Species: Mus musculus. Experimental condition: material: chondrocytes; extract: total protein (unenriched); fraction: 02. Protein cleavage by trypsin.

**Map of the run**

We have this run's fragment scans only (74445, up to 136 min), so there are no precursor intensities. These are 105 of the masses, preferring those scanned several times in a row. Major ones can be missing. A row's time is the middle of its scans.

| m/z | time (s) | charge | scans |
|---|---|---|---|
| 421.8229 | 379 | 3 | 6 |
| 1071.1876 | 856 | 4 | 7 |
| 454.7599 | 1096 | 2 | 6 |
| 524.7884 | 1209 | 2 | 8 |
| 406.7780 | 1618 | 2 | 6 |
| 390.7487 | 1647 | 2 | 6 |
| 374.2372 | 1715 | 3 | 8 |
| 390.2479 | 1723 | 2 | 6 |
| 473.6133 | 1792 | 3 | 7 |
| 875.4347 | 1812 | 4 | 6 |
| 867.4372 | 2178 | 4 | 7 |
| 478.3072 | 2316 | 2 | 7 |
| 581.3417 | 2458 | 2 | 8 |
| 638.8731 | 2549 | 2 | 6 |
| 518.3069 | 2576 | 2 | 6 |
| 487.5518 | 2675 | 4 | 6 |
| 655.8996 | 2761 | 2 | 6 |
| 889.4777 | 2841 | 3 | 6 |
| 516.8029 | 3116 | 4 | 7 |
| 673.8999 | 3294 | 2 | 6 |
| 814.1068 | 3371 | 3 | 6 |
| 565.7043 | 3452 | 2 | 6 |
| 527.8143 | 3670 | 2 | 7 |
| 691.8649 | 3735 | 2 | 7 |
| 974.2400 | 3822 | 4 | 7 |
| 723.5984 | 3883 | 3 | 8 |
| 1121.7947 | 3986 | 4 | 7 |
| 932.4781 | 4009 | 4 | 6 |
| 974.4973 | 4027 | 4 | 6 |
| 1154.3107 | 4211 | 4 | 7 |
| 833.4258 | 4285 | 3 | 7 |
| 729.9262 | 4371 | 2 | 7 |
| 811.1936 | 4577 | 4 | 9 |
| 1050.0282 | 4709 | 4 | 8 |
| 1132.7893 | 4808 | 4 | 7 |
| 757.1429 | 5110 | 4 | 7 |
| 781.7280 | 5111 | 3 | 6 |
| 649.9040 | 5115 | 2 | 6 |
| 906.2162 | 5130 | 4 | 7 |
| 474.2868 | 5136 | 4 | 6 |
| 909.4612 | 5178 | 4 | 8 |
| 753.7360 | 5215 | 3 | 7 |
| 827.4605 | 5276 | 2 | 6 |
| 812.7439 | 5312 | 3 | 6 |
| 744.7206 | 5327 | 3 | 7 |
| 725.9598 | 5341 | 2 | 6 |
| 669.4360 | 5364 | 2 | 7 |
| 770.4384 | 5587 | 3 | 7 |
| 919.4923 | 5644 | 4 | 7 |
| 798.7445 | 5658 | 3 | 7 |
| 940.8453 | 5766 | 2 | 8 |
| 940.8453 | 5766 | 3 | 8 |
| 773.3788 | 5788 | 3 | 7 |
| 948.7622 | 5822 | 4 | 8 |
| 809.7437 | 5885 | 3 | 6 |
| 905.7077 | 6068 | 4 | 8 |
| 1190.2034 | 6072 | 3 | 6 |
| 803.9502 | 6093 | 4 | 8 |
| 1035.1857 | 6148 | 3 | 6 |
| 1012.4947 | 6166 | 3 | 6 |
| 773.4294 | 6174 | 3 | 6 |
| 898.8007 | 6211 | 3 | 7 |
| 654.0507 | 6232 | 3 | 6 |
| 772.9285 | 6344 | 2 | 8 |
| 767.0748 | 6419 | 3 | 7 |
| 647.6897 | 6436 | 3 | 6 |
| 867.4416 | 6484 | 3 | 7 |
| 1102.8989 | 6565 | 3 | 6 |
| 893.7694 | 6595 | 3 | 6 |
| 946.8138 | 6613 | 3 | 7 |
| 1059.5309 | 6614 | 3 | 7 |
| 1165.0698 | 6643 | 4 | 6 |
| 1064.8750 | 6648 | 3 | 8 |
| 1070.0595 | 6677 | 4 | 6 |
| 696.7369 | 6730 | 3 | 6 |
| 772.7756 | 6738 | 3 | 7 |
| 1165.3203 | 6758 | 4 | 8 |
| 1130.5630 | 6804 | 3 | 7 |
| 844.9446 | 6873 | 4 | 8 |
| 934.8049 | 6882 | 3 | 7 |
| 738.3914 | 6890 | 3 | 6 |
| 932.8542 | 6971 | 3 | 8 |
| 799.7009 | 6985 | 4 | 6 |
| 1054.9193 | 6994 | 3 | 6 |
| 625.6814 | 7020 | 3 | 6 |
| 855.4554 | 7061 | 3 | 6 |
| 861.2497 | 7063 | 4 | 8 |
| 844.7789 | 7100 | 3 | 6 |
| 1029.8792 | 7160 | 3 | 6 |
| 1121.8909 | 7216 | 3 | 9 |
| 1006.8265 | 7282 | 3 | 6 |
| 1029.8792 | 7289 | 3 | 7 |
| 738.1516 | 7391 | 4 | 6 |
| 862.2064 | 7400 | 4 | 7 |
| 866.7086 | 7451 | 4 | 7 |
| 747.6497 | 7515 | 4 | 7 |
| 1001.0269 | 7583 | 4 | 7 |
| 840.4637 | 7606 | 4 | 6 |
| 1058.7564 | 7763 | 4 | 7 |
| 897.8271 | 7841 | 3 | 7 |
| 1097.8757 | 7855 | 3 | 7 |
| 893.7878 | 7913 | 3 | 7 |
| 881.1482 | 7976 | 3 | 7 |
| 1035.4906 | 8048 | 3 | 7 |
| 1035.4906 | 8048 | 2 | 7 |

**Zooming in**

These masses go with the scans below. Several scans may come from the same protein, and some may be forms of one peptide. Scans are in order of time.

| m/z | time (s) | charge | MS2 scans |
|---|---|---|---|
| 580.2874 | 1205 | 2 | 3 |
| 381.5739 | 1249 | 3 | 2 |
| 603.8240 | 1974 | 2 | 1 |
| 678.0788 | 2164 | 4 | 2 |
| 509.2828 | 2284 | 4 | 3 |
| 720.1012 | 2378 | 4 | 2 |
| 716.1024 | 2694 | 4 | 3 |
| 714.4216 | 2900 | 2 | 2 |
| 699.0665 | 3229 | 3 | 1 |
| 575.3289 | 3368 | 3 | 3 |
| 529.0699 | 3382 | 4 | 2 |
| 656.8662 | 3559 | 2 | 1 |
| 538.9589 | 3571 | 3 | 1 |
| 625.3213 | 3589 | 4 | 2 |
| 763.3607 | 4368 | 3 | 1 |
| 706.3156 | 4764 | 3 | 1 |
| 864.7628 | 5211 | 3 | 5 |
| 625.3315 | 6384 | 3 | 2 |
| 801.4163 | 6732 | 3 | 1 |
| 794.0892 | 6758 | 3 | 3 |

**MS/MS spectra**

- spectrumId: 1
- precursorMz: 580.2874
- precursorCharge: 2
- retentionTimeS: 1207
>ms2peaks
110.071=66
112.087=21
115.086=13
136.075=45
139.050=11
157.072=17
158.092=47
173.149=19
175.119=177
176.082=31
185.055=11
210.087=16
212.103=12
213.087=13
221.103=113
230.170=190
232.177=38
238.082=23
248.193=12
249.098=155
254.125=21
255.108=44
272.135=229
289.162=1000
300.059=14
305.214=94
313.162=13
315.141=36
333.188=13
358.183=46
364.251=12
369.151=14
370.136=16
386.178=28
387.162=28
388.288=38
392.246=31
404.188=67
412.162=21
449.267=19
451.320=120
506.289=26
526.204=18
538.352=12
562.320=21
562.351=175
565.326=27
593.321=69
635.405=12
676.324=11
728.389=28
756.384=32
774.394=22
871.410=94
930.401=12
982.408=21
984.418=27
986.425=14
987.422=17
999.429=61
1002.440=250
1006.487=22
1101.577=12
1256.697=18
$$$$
Top candidate: not identified

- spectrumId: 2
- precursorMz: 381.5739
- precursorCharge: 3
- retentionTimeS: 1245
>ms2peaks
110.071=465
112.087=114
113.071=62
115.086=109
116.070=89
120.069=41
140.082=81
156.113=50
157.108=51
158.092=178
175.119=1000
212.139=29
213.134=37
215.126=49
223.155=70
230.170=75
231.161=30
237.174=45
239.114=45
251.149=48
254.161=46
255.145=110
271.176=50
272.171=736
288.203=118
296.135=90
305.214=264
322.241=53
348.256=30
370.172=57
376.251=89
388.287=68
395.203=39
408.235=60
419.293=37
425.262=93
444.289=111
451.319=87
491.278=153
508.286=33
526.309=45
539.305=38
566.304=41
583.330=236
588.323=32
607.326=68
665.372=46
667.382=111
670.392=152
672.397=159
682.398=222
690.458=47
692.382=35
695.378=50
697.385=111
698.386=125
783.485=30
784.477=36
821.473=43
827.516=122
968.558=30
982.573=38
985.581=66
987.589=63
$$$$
Top candidate: (+304.21)-RVGTHIR (prob. 99%)
Peaks accounted for: y1 (175.119); y2 (288.203); y3 (425.262); y3^2 (213.134); y4 (526.309); y5 (583.330); y6 (682.398); b1^2 (231.161); y1-H2O (157.108); y1-NH3 (158.092); y2-NH3 (271.176); y3-NH3 (408.235); y4-NH3^2 (255.145); y5-NH3 (566.304); y6-NH3 (665.372); GTH internal (296.135); VGTH internal (395.203); imm H (110.071); imm R-NH3 (112.087); cleaved tag (305.214)

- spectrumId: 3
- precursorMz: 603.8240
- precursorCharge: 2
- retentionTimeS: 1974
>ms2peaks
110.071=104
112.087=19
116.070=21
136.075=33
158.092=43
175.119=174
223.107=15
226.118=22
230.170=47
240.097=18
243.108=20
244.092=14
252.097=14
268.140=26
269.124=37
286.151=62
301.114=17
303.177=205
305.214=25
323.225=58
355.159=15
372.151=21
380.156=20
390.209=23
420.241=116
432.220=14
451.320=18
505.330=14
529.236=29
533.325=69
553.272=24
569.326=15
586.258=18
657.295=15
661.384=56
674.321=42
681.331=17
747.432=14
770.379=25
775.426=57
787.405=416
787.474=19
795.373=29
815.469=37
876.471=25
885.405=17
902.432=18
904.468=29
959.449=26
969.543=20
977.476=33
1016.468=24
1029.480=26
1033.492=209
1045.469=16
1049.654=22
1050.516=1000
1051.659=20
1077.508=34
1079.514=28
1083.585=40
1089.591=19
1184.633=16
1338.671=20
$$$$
Top candidate: (+304.21)-DLAGNEQR (prob. 99%)
Peaks accounted for: y1 (175.119); y2 (303.177); y3 (432.220); y6 (674.321); y7 (787.405); b1 (420.241); b2 (533.325); b4 (661.384); b5 (775.426); b6 (904.468); y1-NH3 (158.092); y2-NH3 (286.151); y4-NH3 (529.236); y5-NH3 (586.258); y6-NH3 (657.295); y7-NH3 (770.379); a2 (505.330); a5 (747.432); a6 (876.471); AGN internal (243.108); GNE internal (301.114); NEQ internal (372.151); imm R-NH3 (112.087); cleaved tag (305.214)

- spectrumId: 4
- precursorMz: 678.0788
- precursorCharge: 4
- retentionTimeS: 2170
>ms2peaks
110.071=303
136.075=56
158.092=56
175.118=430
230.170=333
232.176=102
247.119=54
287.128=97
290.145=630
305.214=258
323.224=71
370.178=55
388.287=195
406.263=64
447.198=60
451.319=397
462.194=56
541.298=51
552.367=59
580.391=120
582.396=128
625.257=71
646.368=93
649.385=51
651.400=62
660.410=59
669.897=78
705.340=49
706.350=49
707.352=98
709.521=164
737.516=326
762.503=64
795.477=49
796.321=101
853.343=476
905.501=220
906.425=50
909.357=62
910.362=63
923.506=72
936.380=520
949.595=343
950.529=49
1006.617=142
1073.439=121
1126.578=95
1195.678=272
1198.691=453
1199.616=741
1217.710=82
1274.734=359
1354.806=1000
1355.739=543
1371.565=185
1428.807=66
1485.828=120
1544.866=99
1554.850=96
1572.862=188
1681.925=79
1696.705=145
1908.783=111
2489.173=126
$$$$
Top candidate: (+304.21)-K(+304.21)PDGPGGGPGGSHM(+15.99)GGNYGDDR (prob. 80%); else (+304.21)-K(+304.21)PDGPGGGPGGSH(+15.99)MGGNYGDDR (prob. 15%)
The site of the modification is ambiguous.
Peaks accounted for, taking the likeliest candidate: y1 (175.118); y2 (290.145); y4 (462.194); y5 (625.257); y7 (796.321); y8 (853.343); b1 (737.516); b3 (949.595); b4 (1006.617); b7 (1217.710); b8 (1274.734); b10 (1428.807); b11 (1485.828); b12 (1572.862); y1-NH3 (158.092); y9-CH4SO (936.380); y10-CH4SO (1073.439); y14-CH4SO (1371.565); y19-CH4SO (1696.705); y21-CH4SO (1908.783); b12-H2O (1554.850); a1 (709.521); a12 (1544.866); imm H (110.071); imm Y (136.075); cleaved tag (305.214)

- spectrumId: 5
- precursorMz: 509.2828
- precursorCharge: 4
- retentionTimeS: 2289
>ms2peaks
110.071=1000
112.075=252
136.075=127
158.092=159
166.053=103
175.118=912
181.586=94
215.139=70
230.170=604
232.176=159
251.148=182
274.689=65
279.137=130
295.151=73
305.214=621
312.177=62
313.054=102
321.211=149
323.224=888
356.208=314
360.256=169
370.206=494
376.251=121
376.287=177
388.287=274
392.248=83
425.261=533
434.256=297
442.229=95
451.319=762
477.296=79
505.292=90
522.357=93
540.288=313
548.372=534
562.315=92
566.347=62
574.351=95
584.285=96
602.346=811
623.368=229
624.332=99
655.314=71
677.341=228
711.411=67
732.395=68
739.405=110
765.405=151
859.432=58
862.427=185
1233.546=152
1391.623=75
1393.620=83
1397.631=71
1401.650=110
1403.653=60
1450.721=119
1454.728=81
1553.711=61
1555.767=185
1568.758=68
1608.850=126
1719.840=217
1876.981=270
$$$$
Top candidate: not identified

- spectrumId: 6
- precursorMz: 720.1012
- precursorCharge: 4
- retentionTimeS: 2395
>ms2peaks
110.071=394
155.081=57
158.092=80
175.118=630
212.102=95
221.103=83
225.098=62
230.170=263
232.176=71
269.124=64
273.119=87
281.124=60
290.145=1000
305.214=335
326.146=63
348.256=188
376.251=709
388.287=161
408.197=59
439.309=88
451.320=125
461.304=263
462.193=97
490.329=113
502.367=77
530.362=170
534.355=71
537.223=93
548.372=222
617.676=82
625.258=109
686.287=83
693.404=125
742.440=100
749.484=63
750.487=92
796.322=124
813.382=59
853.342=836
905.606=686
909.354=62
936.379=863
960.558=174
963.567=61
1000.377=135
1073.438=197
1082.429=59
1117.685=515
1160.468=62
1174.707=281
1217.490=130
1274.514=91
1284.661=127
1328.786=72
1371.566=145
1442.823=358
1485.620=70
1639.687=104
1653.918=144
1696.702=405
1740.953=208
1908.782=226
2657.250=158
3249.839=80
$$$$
Top candidate: (+304.21)-APK(+304.21)PDGPGGGPGGSHM(+15.99)GGNYGDDR (prob. 99%)
Peaks accounted for: y1 (175.118); y2 (290.145); y4 (462.193); y5 (625.258); y7 (796.322); y8 (853.342); y9 (1000.377); b1 (376.251); b3 (905.606); b5 (1117.685); b6 (1174.707); b8 (1328.786); b9^2 (693.404); b10 (1442.823); b13 (1653.918); b14 (1740.953); y1-NH3 (158.092); y2-NH3 (273.119); y9-CH4SO (936.379); y10-CH4SO (1073.438); y11-CH4SO (1160.468); y12-CH4SO (1217.490); y13-CH4SO (1274.514); y14-CH4SO (1371.566); y18-CH4SO (1639.687); y19-CH4SO (1696.702); y21-CH4SO (1908.782); a1 (348.256); GP internal (155.081); GPG internal (212.102); SH internal (225.098); GPGG internal (269.124); PK(+304.21)-CO internal (502.367); PK(+304.21) internal (530.362); PK(+304.21)PD internal (742.440); imm H (110.071); cleaved tag (305.214)

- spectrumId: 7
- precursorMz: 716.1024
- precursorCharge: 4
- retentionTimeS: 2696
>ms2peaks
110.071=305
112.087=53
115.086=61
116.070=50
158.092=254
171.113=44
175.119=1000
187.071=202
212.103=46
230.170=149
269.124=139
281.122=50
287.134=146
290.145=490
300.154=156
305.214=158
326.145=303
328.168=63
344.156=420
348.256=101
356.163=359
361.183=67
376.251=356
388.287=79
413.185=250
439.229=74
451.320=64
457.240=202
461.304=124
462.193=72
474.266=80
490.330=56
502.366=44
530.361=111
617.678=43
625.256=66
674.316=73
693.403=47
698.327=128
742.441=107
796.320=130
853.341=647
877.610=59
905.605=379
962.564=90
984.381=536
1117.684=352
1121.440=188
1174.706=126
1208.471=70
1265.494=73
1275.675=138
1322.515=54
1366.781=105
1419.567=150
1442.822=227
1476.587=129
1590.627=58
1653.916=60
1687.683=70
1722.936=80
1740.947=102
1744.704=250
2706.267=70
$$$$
Relative to scan 6, the neutral mass is about 16.00 Da lighter. Recurring here: scan 6's b13, b14, y1, y2, y4, y5, y7 and y8. Shifted by that mass: that scan's y9 to 984.381.
Top candidate: (+304.21)-APK(+304.21)PDGPGGGPGGSHMGGNYGDDR (prob. 99%)
Peaks accounted for: y1 (175.119); y2 (290.145); y4 (462.193); y5 (625.256); y7 (796.320); y8 (853.341); y9 (984.381); y10 (1121.440); y11 (1208.471); y12 (1265.494); y13 (1322.515); y14 (1419.567); y15 (1476.587); y17 (1590.627); y18 (1687.683); y19 (1744.704); b1 (376.251); b3 (905.605); b5 (1117.684); b6 (1174.706); b9^2 (693.403); b10 (1442.822); b13 (1653.916); b14 (1740.947); y1-NH3 (158.092); b14-H2O (1722.936); a1 (348.256); a3 (877.610); GPG internal (212.103); GPGG internal (269.124); PK(+304.21)-CO internal (502.366); PK(+304.21) internal (530.361); PK(+304.21)PD internal (742.441); imm H (110.071); imm R-NH3 (112.087); cleaved tag (305.214)

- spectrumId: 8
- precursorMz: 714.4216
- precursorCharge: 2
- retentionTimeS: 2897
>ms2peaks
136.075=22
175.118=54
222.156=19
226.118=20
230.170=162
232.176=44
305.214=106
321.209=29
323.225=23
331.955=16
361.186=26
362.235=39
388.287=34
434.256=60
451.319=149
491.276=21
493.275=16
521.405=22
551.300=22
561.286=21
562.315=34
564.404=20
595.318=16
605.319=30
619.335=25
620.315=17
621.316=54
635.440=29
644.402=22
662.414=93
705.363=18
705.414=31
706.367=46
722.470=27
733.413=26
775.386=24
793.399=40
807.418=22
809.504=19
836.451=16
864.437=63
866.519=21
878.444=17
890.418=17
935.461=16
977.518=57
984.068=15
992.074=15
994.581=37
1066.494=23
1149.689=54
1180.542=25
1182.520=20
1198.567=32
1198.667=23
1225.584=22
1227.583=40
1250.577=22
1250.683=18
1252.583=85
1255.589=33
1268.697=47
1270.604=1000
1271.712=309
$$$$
Top candidate: (+304.21)-EGAGSSALK(+304.21) (prob. 99%)
Peaks accounted for: y1 (451.319); y2 (564.404); y3 (635.440); y4 (722.470); y5 (809.504); y6 (866.519); y8 (994.581); b1 (434.256); b2 (491.276); b3 (562.315); b4 (619.335); b5 (706.367); b6 (793.399); b7 (864.437); b8 (977.518); b6-H2O (775.386); prec-H2O^2 (705.414); cleaved tag (305.214)

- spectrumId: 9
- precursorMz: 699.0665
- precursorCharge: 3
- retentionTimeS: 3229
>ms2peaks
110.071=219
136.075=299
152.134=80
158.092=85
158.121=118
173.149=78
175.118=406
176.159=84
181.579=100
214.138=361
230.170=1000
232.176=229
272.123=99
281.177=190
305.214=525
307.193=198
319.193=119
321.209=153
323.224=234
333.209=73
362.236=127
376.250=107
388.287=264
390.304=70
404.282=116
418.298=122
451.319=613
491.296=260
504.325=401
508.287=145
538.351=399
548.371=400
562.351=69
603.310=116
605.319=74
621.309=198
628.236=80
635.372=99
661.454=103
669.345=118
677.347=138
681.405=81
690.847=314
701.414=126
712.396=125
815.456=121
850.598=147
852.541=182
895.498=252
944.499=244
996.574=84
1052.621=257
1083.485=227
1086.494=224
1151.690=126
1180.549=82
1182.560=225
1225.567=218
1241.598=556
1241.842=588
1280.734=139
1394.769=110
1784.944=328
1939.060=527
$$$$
Top candidate: (+304.21)-K(+304.21)DEAVENYSK(+304.21) (prob. 99%)
Peaks accounted for: y1 (451.319); y2 (538.351); y3 (701.414); y4 (815.456); y5 (944.499); b2 (852.541); b3^2 (491.296); b4 (1052.621); b5 (1151.690); b6 (1280.734); b7 (1394.769); imm Y (136.075); cleaved tag (305.214)

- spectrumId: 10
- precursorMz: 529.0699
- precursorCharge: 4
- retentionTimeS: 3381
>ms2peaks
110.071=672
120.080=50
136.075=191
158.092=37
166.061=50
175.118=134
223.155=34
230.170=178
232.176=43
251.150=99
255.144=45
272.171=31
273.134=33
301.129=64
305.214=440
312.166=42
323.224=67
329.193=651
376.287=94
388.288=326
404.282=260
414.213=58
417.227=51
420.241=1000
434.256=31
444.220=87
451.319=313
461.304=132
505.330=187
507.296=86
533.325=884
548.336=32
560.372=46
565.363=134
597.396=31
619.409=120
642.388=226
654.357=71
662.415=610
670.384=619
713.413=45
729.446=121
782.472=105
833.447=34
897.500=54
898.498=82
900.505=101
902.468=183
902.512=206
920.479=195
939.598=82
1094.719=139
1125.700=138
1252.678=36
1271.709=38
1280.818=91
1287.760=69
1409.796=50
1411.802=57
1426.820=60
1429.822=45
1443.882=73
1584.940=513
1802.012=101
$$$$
Top candidate: (+304.21)-DIHYSVK(+304.21)PNK(+304.21) (prob. 99%)
Peaks accounted for: y1 (451.319); y2 (565.363); y3 (662.415); y4 (1094.719); y5^2 (597.396); y6 (1280.818); y7 (1443.882); b1 (420.241); b2 (533.325); b3 (670.384); b4 (833.447); b4^2 (417.227); b5 (920.479); y2-NH3 (548.336); b5-H2O (902.468); a2 (505.330); a3 (642.388); IH-CO internal (223.155); IH internal (251.150); HY-CO internal (273.134); HY internal (301.129); IHY internal (414.213); SVK(+304.21) internal (619.409); YSVK(+304.21) internal (782.472); imm H (110.071); imm Y (136.075); cleaved tag (305.214)

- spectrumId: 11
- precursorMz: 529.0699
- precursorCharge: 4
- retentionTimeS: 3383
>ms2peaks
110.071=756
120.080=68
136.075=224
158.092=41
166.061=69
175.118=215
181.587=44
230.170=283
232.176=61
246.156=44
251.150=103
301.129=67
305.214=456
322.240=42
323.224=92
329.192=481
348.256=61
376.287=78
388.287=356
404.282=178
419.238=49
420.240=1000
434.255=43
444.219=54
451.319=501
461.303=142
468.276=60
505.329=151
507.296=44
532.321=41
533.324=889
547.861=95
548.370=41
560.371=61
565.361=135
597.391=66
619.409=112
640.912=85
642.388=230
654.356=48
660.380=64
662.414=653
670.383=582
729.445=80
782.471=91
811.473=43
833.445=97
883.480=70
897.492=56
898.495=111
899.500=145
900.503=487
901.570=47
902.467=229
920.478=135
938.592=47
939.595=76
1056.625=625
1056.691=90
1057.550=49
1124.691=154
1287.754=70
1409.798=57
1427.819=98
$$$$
Same precursor as scan 10 and at about the same time. Recurring here: scan 10's b2, b3, b4, b5, y1, y2, y3 and y5^2.
Top candidate: (+304.21)-DIHYSVK(+304.21)PNK(+304.21) (prob. 99%)
Peaks accounted for: y1 (451.319); y2 (565.361); y3 (662.414); y4^2 (547.861); y5^2 (597.391); y6^2 (640.912); b1 (420.240); b2 (533.324); b3 (670.383); b4 (833.445); b5 (920.478); b5-H2O (902.467); a2 (505.329); a3 (642.388); IH internal (251.150); HY internal (301.129); SVK(+304.21) internal (619.409); YSVK(+304.21) internal (782.471); imm H (110.071); imm Y (136.075); cleaved tag (305.214)

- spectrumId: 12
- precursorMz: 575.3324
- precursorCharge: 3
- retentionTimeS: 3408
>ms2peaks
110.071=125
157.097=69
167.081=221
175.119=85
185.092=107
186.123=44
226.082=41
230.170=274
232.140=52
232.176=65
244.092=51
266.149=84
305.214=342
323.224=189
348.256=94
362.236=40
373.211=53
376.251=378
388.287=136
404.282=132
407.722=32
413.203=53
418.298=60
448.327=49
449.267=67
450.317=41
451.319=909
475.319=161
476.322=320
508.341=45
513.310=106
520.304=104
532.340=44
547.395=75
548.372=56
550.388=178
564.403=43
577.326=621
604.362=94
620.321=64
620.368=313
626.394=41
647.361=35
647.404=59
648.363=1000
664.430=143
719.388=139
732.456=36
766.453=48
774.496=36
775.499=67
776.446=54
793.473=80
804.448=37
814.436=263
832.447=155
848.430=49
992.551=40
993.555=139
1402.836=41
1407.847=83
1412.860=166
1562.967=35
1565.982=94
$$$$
Top candidate: (+304.21)-GSAGAPSVENVK(+304.21) (prob. 99%)
Peaks accounted for: y1 (451.319); y2 (550.388); y3 (664.430); y4 (793.473); b1 (362.236); b2 (449.267); b3 (520.304); b4 (577.326); b5 (648.363); b7 (832.447); y3-NH3 (647.404); y4-NH3 (776.446); b7-H2O (814.436); a5 (620.368); a7 (804.448); PS-CO internal (157.097); PS-H2O internal (167.081); PS internal (185.092); EN-H2O internal (226.082); EN internal (244.092); PSVE internal (413.203); cleaved tag (305.214)

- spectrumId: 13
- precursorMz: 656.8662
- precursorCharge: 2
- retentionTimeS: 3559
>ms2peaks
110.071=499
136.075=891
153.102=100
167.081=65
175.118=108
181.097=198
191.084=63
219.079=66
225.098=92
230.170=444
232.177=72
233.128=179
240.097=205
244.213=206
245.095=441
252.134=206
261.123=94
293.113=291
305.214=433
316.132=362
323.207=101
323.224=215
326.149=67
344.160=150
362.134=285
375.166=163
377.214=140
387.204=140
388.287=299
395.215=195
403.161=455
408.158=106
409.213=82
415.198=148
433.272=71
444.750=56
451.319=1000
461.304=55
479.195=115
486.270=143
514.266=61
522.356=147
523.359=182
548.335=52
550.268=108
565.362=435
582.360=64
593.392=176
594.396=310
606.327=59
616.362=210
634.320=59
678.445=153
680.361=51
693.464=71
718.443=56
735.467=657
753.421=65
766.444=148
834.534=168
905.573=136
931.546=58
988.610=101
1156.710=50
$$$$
Top candidate: YPM(+15.99)AVGLNK(+304.21) (prob. 98%)
Peaks accounted for: y1 (451.319); y2 (565.362); y3 (678.445); y4 (735.467); y5 (834.534); y6 (905.573); b2 (261.123); b3 (408.158); b4 (479.195); y2-NH3 (548.335); y4-NH3 (718.443); y7-CH4SO (988.610); b3-CH4SO (344.160); b4-CH4SO (415.198); b5-CH4SO (514.266); a2 (233.128); PM(+15.99)A internal (316.132); M(+15.99)AVG internal (375.166); imm Y (136.075); cleaved tag (305.214)

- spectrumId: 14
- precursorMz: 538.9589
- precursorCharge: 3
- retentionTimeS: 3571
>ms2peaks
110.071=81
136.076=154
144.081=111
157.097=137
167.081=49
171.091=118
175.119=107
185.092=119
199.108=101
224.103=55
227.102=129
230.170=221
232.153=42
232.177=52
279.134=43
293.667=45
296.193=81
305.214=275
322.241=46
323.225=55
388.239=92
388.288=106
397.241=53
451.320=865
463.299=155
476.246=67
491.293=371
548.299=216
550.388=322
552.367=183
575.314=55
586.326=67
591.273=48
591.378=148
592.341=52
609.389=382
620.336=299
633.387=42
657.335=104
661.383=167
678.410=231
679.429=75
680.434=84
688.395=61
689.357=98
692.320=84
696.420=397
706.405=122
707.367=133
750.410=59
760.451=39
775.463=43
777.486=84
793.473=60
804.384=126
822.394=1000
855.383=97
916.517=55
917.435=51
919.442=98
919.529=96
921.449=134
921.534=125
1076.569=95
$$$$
Top candidate: (+304.21)-WESDPSGTK(+304.21) (prob. 99%)
Peaks accounted for: y1 (451.320); y2 (552.367); y3 (609.389); y4 (696.420); y5 (793.473); y5^2 (397.241); b1 (491.293); b2 (620.336); b3 (707.367); b4 (822.394); b5 (919.442); y3-H2O (591.378); y3-H2O^2 (296.193); y4-H2O (678.410); y5-H2O (775.463); y5-H2O^2 (388.239); b3-H2O (689.357); b4-H2O (804.384); a1 (463.299); a2 (592.341); PS-CO internal (157.097); PS-H2O internal (167.081); PS internal (185.092); cleaved tag (305.214)
Probably mixed in: (+304.21)-GGELVYTDTEAR/3 at m/z 538.95, with y1 (175.119); y4 (476.246); b3 (548.299); y5 (591.273); b4 (661.383); y6 (692.320); b5 (760.451); y7 (855.383)

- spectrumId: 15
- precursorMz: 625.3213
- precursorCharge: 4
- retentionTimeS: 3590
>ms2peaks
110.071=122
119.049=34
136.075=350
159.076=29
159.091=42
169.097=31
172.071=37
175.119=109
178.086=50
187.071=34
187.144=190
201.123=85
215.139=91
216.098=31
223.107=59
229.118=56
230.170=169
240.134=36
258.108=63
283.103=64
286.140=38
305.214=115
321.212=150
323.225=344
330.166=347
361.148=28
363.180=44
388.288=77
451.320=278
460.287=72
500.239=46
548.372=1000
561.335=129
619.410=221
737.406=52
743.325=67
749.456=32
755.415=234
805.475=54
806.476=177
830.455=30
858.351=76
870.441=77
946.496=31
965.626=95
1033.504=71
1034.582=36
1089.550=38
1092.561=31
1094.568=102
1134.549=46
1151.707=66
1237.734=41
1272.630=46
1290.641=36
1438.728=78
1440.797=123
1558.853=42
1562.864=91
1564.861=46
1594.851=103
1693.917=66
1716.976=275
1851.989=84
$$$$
Top candidate: (+304.21)-K(+304.21)VEWSSDTVDNEHMGR (prob. 90%)
Peaks accounted for: y1 (175.119); y3 (363.180); y4 (500.239); y6 (743.325); y7 (858.351); b3 (965.626); b4 (1151.707); b7 (1440.797); imm H (110.071); imm W (159.091); cleaved tag (305.214)

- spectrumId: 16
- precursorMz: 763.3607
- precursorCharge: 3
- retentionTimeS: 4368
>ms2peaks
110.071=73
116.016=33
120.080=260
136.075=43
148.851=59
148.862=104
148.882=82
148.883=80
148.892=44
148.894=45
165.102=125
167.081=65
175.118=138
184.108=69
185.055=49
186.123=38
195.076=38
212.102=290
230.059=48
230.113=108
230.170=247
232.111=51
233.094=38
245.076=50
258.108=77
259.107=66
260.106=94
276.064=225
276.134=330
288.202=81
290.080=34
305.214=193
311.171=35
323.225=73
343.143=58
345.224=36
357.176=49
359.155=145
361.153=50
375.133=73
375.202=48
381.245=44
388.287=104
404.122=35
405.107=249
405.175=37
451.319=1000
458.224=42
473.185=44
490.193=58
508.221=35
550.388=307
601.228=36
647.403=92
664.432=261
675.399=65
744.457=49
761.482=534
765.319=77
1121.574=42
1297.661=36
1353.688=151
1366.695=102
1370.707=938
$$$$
Top candidate: FQMTQEVVC(+57.02)DEC(+57.02)PNVK(+304.21) (prob. 90%)
Peaks accounted for: y1 (451.319); y2 (550.388); y3 (664.432); y4 (761.482); y4^2 (381.245); b2 (276.134); b4 (508.221); b6 (765.319); y3-NH3 (647.403); y4-NH3 (744.457); b2-NH3 (259.107); PNV internal (311.171); QMT-H2O internal (343.143); QEV internal (357.176); TQE internal (359.155); QMT internal (361.153); VC(+57.02)D internal (375.133); C(+57.02)DE internal (405.107); TQEV internal (458.224); MTQE internal (490.193); imm F (120.080); cleaved tag (305.214)

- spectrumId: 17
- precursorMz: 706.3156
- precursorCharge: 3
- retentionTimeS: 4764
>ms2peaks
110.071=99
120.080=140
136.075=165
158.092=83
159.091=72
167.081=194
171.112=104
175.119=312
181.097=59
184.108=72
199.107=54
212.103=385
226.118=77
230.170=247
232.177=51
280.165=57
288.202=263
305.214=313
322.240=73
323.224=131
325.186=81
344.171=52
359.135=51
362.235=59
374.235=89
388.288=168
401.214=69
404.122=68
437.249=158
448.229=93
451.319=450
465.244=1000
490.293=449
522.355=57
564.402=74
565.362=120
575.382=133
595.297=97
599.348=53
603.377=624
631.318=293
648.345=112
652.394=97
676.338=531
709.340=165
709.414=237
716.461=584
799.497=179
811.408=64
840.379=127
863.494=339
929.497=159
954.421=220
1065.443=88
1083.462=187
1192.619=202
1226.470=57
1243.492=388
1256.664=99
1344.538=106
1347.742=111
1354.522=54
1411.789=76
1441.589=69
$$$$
Top candidate: (+304.21)-C(+57.02)PNPTC(+57.02)ENMNFSWR (prob. 99%)
Peaks accounted for: y1 (175.119); y3 (448.229); y4 (595.297); y5 (709.340); y6 (840.379); y7 (954.421); y8 (1083.462); y9 (1243.492); y10 (1344.538); y11 (1441.589); b1 (465.244); b3 (676.338); y1-NH3 (158.092); y2-NH3 (344.171); y9-NH3 (1226.470); a1 (437.249); a3 (648.345); PTC(+57.02) internal (359.135); C(+57.02)EN internal (404.122); imm F (120.080); imm W (159.091); cleaved tag (305.214)
Probably mixed in: (+304.21)-GQILM(+15.99)PNIGYGSNK(+304.21)/3 at m/z 706.06, with y1 (451.319); b2 (490.293); y2 (565.362); b3 (603.377); y3 (652.394); y4 (709.414); b4 (716.461); b5 (863.494); y6 (929.497)

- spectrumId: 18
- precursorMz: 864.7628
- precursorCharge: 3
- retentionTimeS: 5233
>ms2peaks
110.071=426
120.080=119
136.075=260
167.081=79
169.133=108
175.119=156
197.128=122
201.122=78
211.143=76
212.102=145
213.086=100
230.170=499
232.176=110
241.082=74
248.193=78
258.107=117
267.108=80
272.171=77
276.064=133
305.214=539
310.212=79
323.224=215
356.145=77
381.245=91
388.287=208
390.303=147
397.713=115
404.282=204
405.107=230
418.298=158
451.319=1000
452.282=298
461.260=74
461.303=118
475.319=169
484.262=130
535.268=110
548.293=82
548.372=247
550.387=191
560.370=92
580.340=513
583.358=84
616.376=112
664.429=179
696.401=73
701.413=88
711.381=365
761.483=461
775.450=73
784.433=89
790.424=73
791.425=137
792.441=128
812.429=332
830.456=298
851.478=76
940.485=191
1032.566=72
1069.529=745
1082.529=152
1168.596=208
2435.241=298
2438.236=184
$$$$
Relative to scan 16, this peptide measures about 304.21 Da heavier. Shared peaks include that scan's y1, y2, y3, y4 and y4^2. Moved by the same mass: that scan's b2 to 580.340, b4 to 812.429, b6 to 1069.529.
Top candidate: (+304.21)-FQMTQEVVC(+57.02)DEC(+57.02)PNVK(+304.21) (prob. 99%)
Peaks accounted for: y1 (451.319); y2 (550.387); y3 (664.429); y4 (761.483); y4^2 (381.245); y5^2 (461.260); b1 (452.282); b2 (580.340); b3 (711.381); b4 (812.429); b5 (940.485); b6 (1069.529); b7 (1168.596); a4 (784.433); C(+57.02)DE internal (405.107); imm F (120.080); cleaved tag (305.214)

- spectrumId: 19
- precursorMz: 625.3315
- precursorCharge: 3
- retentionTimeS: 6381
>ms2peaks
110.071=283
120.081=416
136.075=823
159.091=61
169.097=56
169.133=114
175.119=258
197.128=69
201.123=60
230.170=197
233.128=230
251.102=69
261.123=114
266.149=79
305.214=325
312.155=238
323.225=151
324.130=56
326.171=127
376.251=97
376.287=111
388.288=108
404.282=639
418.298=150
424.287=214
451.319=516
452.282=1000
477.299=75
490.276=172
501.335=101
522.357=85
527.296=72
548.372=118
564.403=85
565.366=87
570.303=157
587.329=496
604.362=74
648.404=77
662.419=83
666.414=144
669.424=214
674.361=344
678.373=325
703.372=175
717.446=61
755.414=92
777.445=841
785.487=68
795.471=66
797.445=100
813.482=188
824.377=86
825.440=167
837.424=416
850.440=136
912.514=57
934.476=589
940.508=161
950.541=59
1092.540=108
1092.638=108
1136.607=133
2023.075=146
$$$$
Top candidate: (+304.21)-FPIDYPYSPPAFR (prob. 99%)
Peaks accounted for: y1 (175.119); y4 (490.276); y5 (587.329); y6 (674.361); y7 (837.424); y8 (934.476); b1 (452.282); b3 (662.419); b4 (777.445); b5 (940.508); y5-NH3 (570.303); a1 (424.287); a5 (912.514); PA internal (169.097); YP-CO internal (233.128); YS internal (251.102); YP internal (261.123); PPA internal (266.149); PID internal (326.171); imm F (120.081); imm Y (136.075); cleaved tag (305.214)

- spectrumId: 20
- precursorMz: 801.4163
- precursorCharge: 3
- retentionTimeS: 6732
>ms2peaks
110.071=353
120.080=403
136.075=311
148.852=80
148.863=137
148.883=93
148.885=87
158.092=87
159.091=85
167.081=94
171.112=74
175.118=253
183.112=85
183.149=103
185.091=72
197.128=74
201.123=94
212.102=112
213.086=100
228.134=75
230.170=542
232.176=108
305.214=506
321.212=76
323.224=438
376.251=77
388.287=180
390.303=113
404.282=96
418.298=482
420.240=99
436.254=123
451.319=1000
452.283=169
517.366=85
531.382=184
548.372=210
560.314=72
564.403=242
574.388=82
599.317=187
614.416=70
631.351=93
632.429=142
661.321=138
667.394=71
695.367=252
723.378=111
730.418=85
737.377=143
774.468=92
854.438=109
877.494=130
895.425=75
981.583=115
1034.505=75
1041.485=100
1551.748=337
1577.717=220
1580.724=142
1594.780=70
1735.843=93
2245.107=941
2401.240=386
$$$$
Top candidate: not identified

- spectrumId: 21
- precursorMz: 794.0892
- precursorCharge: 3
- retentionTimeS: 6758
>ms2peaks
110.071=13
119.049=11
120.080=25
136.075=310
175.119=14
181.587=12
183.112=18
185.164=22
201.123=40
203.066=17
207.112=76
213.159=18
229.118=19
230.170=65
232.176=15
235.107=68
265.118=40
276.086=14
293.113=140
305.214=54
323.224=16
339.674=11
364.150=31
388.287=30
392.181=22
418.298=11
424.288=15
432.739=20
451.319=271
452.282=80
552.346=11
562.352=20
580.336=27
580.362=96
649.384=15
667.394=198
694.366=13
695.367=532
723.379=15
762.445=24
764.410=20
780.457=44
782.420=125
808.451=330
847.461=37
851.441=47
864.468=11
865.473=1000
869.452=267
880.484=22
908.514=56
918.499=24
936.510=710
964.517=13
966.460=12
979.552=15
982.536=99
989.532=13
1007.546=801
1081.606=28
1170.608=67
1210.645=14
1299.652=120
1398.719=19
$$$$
Top candidate: (+304.21)-FQDLGAAYEVLSDSEK(+304.21) (prob. 99%)
Peaks accounted for: y1 (451.319); y2 (580.362); y3 (667.394); y4 (782.420); y5 (869.452); y6 (982.536); y7 (1081.606); y8 (1210.645); b1 (452.282); b2 (580.336); b3 (695.367); b4 (808.451); b5 (865.473); b6 (936.510); b7 (1007.546); b8 (1170.608); b9 (1299.652); b10 (1398.719); y2-H2O (562.352); y3-H2O (649.384); y4-H2O (764.410); y5-H2O (851.441); y6-H2O (964.517); b5-H2O (847.461); b6-H2O (918.499); b7-H2O (989.532); a1 (424.288); a2 (552.346); a4 (780.457); a6 (908.514); a7 (979.552); LS-H2O internal (183.112); VL-CO internal (185.164); LS internal (201.123); SD internal (203.066); AY-CO internal (207.112); VL internal (213.159); DL internal (229.118); AY internal (235.107); YE-CO internal (265.118); YE internal (293.113); AYE internal (364.150); YEV internal (392.181); imm F (120.080); imm Y (136.075); cleaved tag (305.214)

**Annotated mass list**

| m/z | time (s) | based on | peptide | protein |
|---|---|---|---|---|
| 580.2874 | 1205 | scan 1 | unknown | - |
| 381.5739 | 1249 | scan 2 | (+304.21)-RVGTHIR | Rpl36 |
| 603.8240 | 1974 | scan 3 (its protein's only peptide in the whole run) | (+304.21)-DLAGNEQR | P2rx4 (rests on one peptide) |
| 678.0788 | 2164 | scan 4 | (+304.21)-K(+304.21)PDGPGGGPGGSHM(+15.99)GGNYGDDR (site uncertain) | Fus |
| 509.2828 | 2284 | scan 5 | unknown | - |
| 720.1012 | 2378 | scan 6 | (+304.21)-APK(+304.21)PDGPGGGPGGSHM(+15.99)GGNYGDDR | Fus |
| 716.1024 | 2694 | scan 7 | (+304.21)-APK(+304.21)PDGPGGGPGGSHMGGNYGDDR | Fus |
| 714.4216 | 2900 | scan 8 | (+304.21)-EGAGSSALK(+304.21) | Strbp |
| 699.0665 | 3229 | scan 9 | (+304.21)-K(+304.21)DEAVENYSK(+304.21) | Strbp |
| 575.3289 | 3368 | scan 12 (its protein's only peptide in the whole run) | (+304.21)-GSAGAPSVENVK(+304.21) | Ppm1a (rests on one peptide) |
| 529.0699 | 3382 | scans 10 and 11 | (+304.21)-DIHYSVK(+304.21)PNK(+304.21) | Sbds |
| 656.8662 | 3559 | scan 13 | YPM(+15.99)AVGLNK(+304.21) | Rpl36 |
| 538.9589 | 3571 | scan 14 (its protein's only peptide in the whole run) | (+304.21)-WESDPSGTK(+304.21) | App (rests on one peptide) |
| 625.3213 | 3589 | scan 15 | (+304.21)-K(+304.21)VEWSSDTVDNEHMGR | Ppp1r11 |
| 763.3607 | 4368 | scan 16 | FQMTQEVVC(+57.02)DEC(+57.02)PNVK(+304.21) | Dnajb11 |
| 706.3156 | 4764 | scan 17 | (+304.21)-C(+57.02)PNPTC(+57.02)ENMNFSWR | Fus |
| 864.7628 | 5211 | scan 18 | (+304.21)-FQMTQEVVC(+57.02)DEC(+57.02)PNVK(+304.21) | Dnajb11 |
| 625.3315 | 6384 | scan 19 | (+304.21)-FPIDYPYSPPAFR | Cdc34 |
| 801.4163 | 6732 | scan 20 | unknown | - |
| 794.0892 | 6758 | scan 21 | (+304.21)-FQDLGAAYEVLSDSEK(+304.21) | Dnajb11 |

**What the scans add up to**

- Scans 2 and 13: 2 peptides of Large ribosomal subunit protein eL36 (Rpl36, P47964). These scans cover residues 5-13 and 76-82 of its 105 residues.
- Scans 4, 6, 7 and 17: 3 peptides of RNA-binding protein FUS (Fus, P56959). These scans cover residues 421-434 and 442-465 of its 518 residues.
- Scans 8 and 9: 2 peptides of Spermatid perinuclear RNA-binding protein (Strbp, Q91WM1). These scans cover residues 66-75 and 348-356 of its 672 residues.
- Scans 16, 18 and 21: 2 peptides of DnaJ homolog subfamily B member 11 (Dnajb11, Q99KV1). These scans cover residues 67-82 and 185-200 of its 358 residues.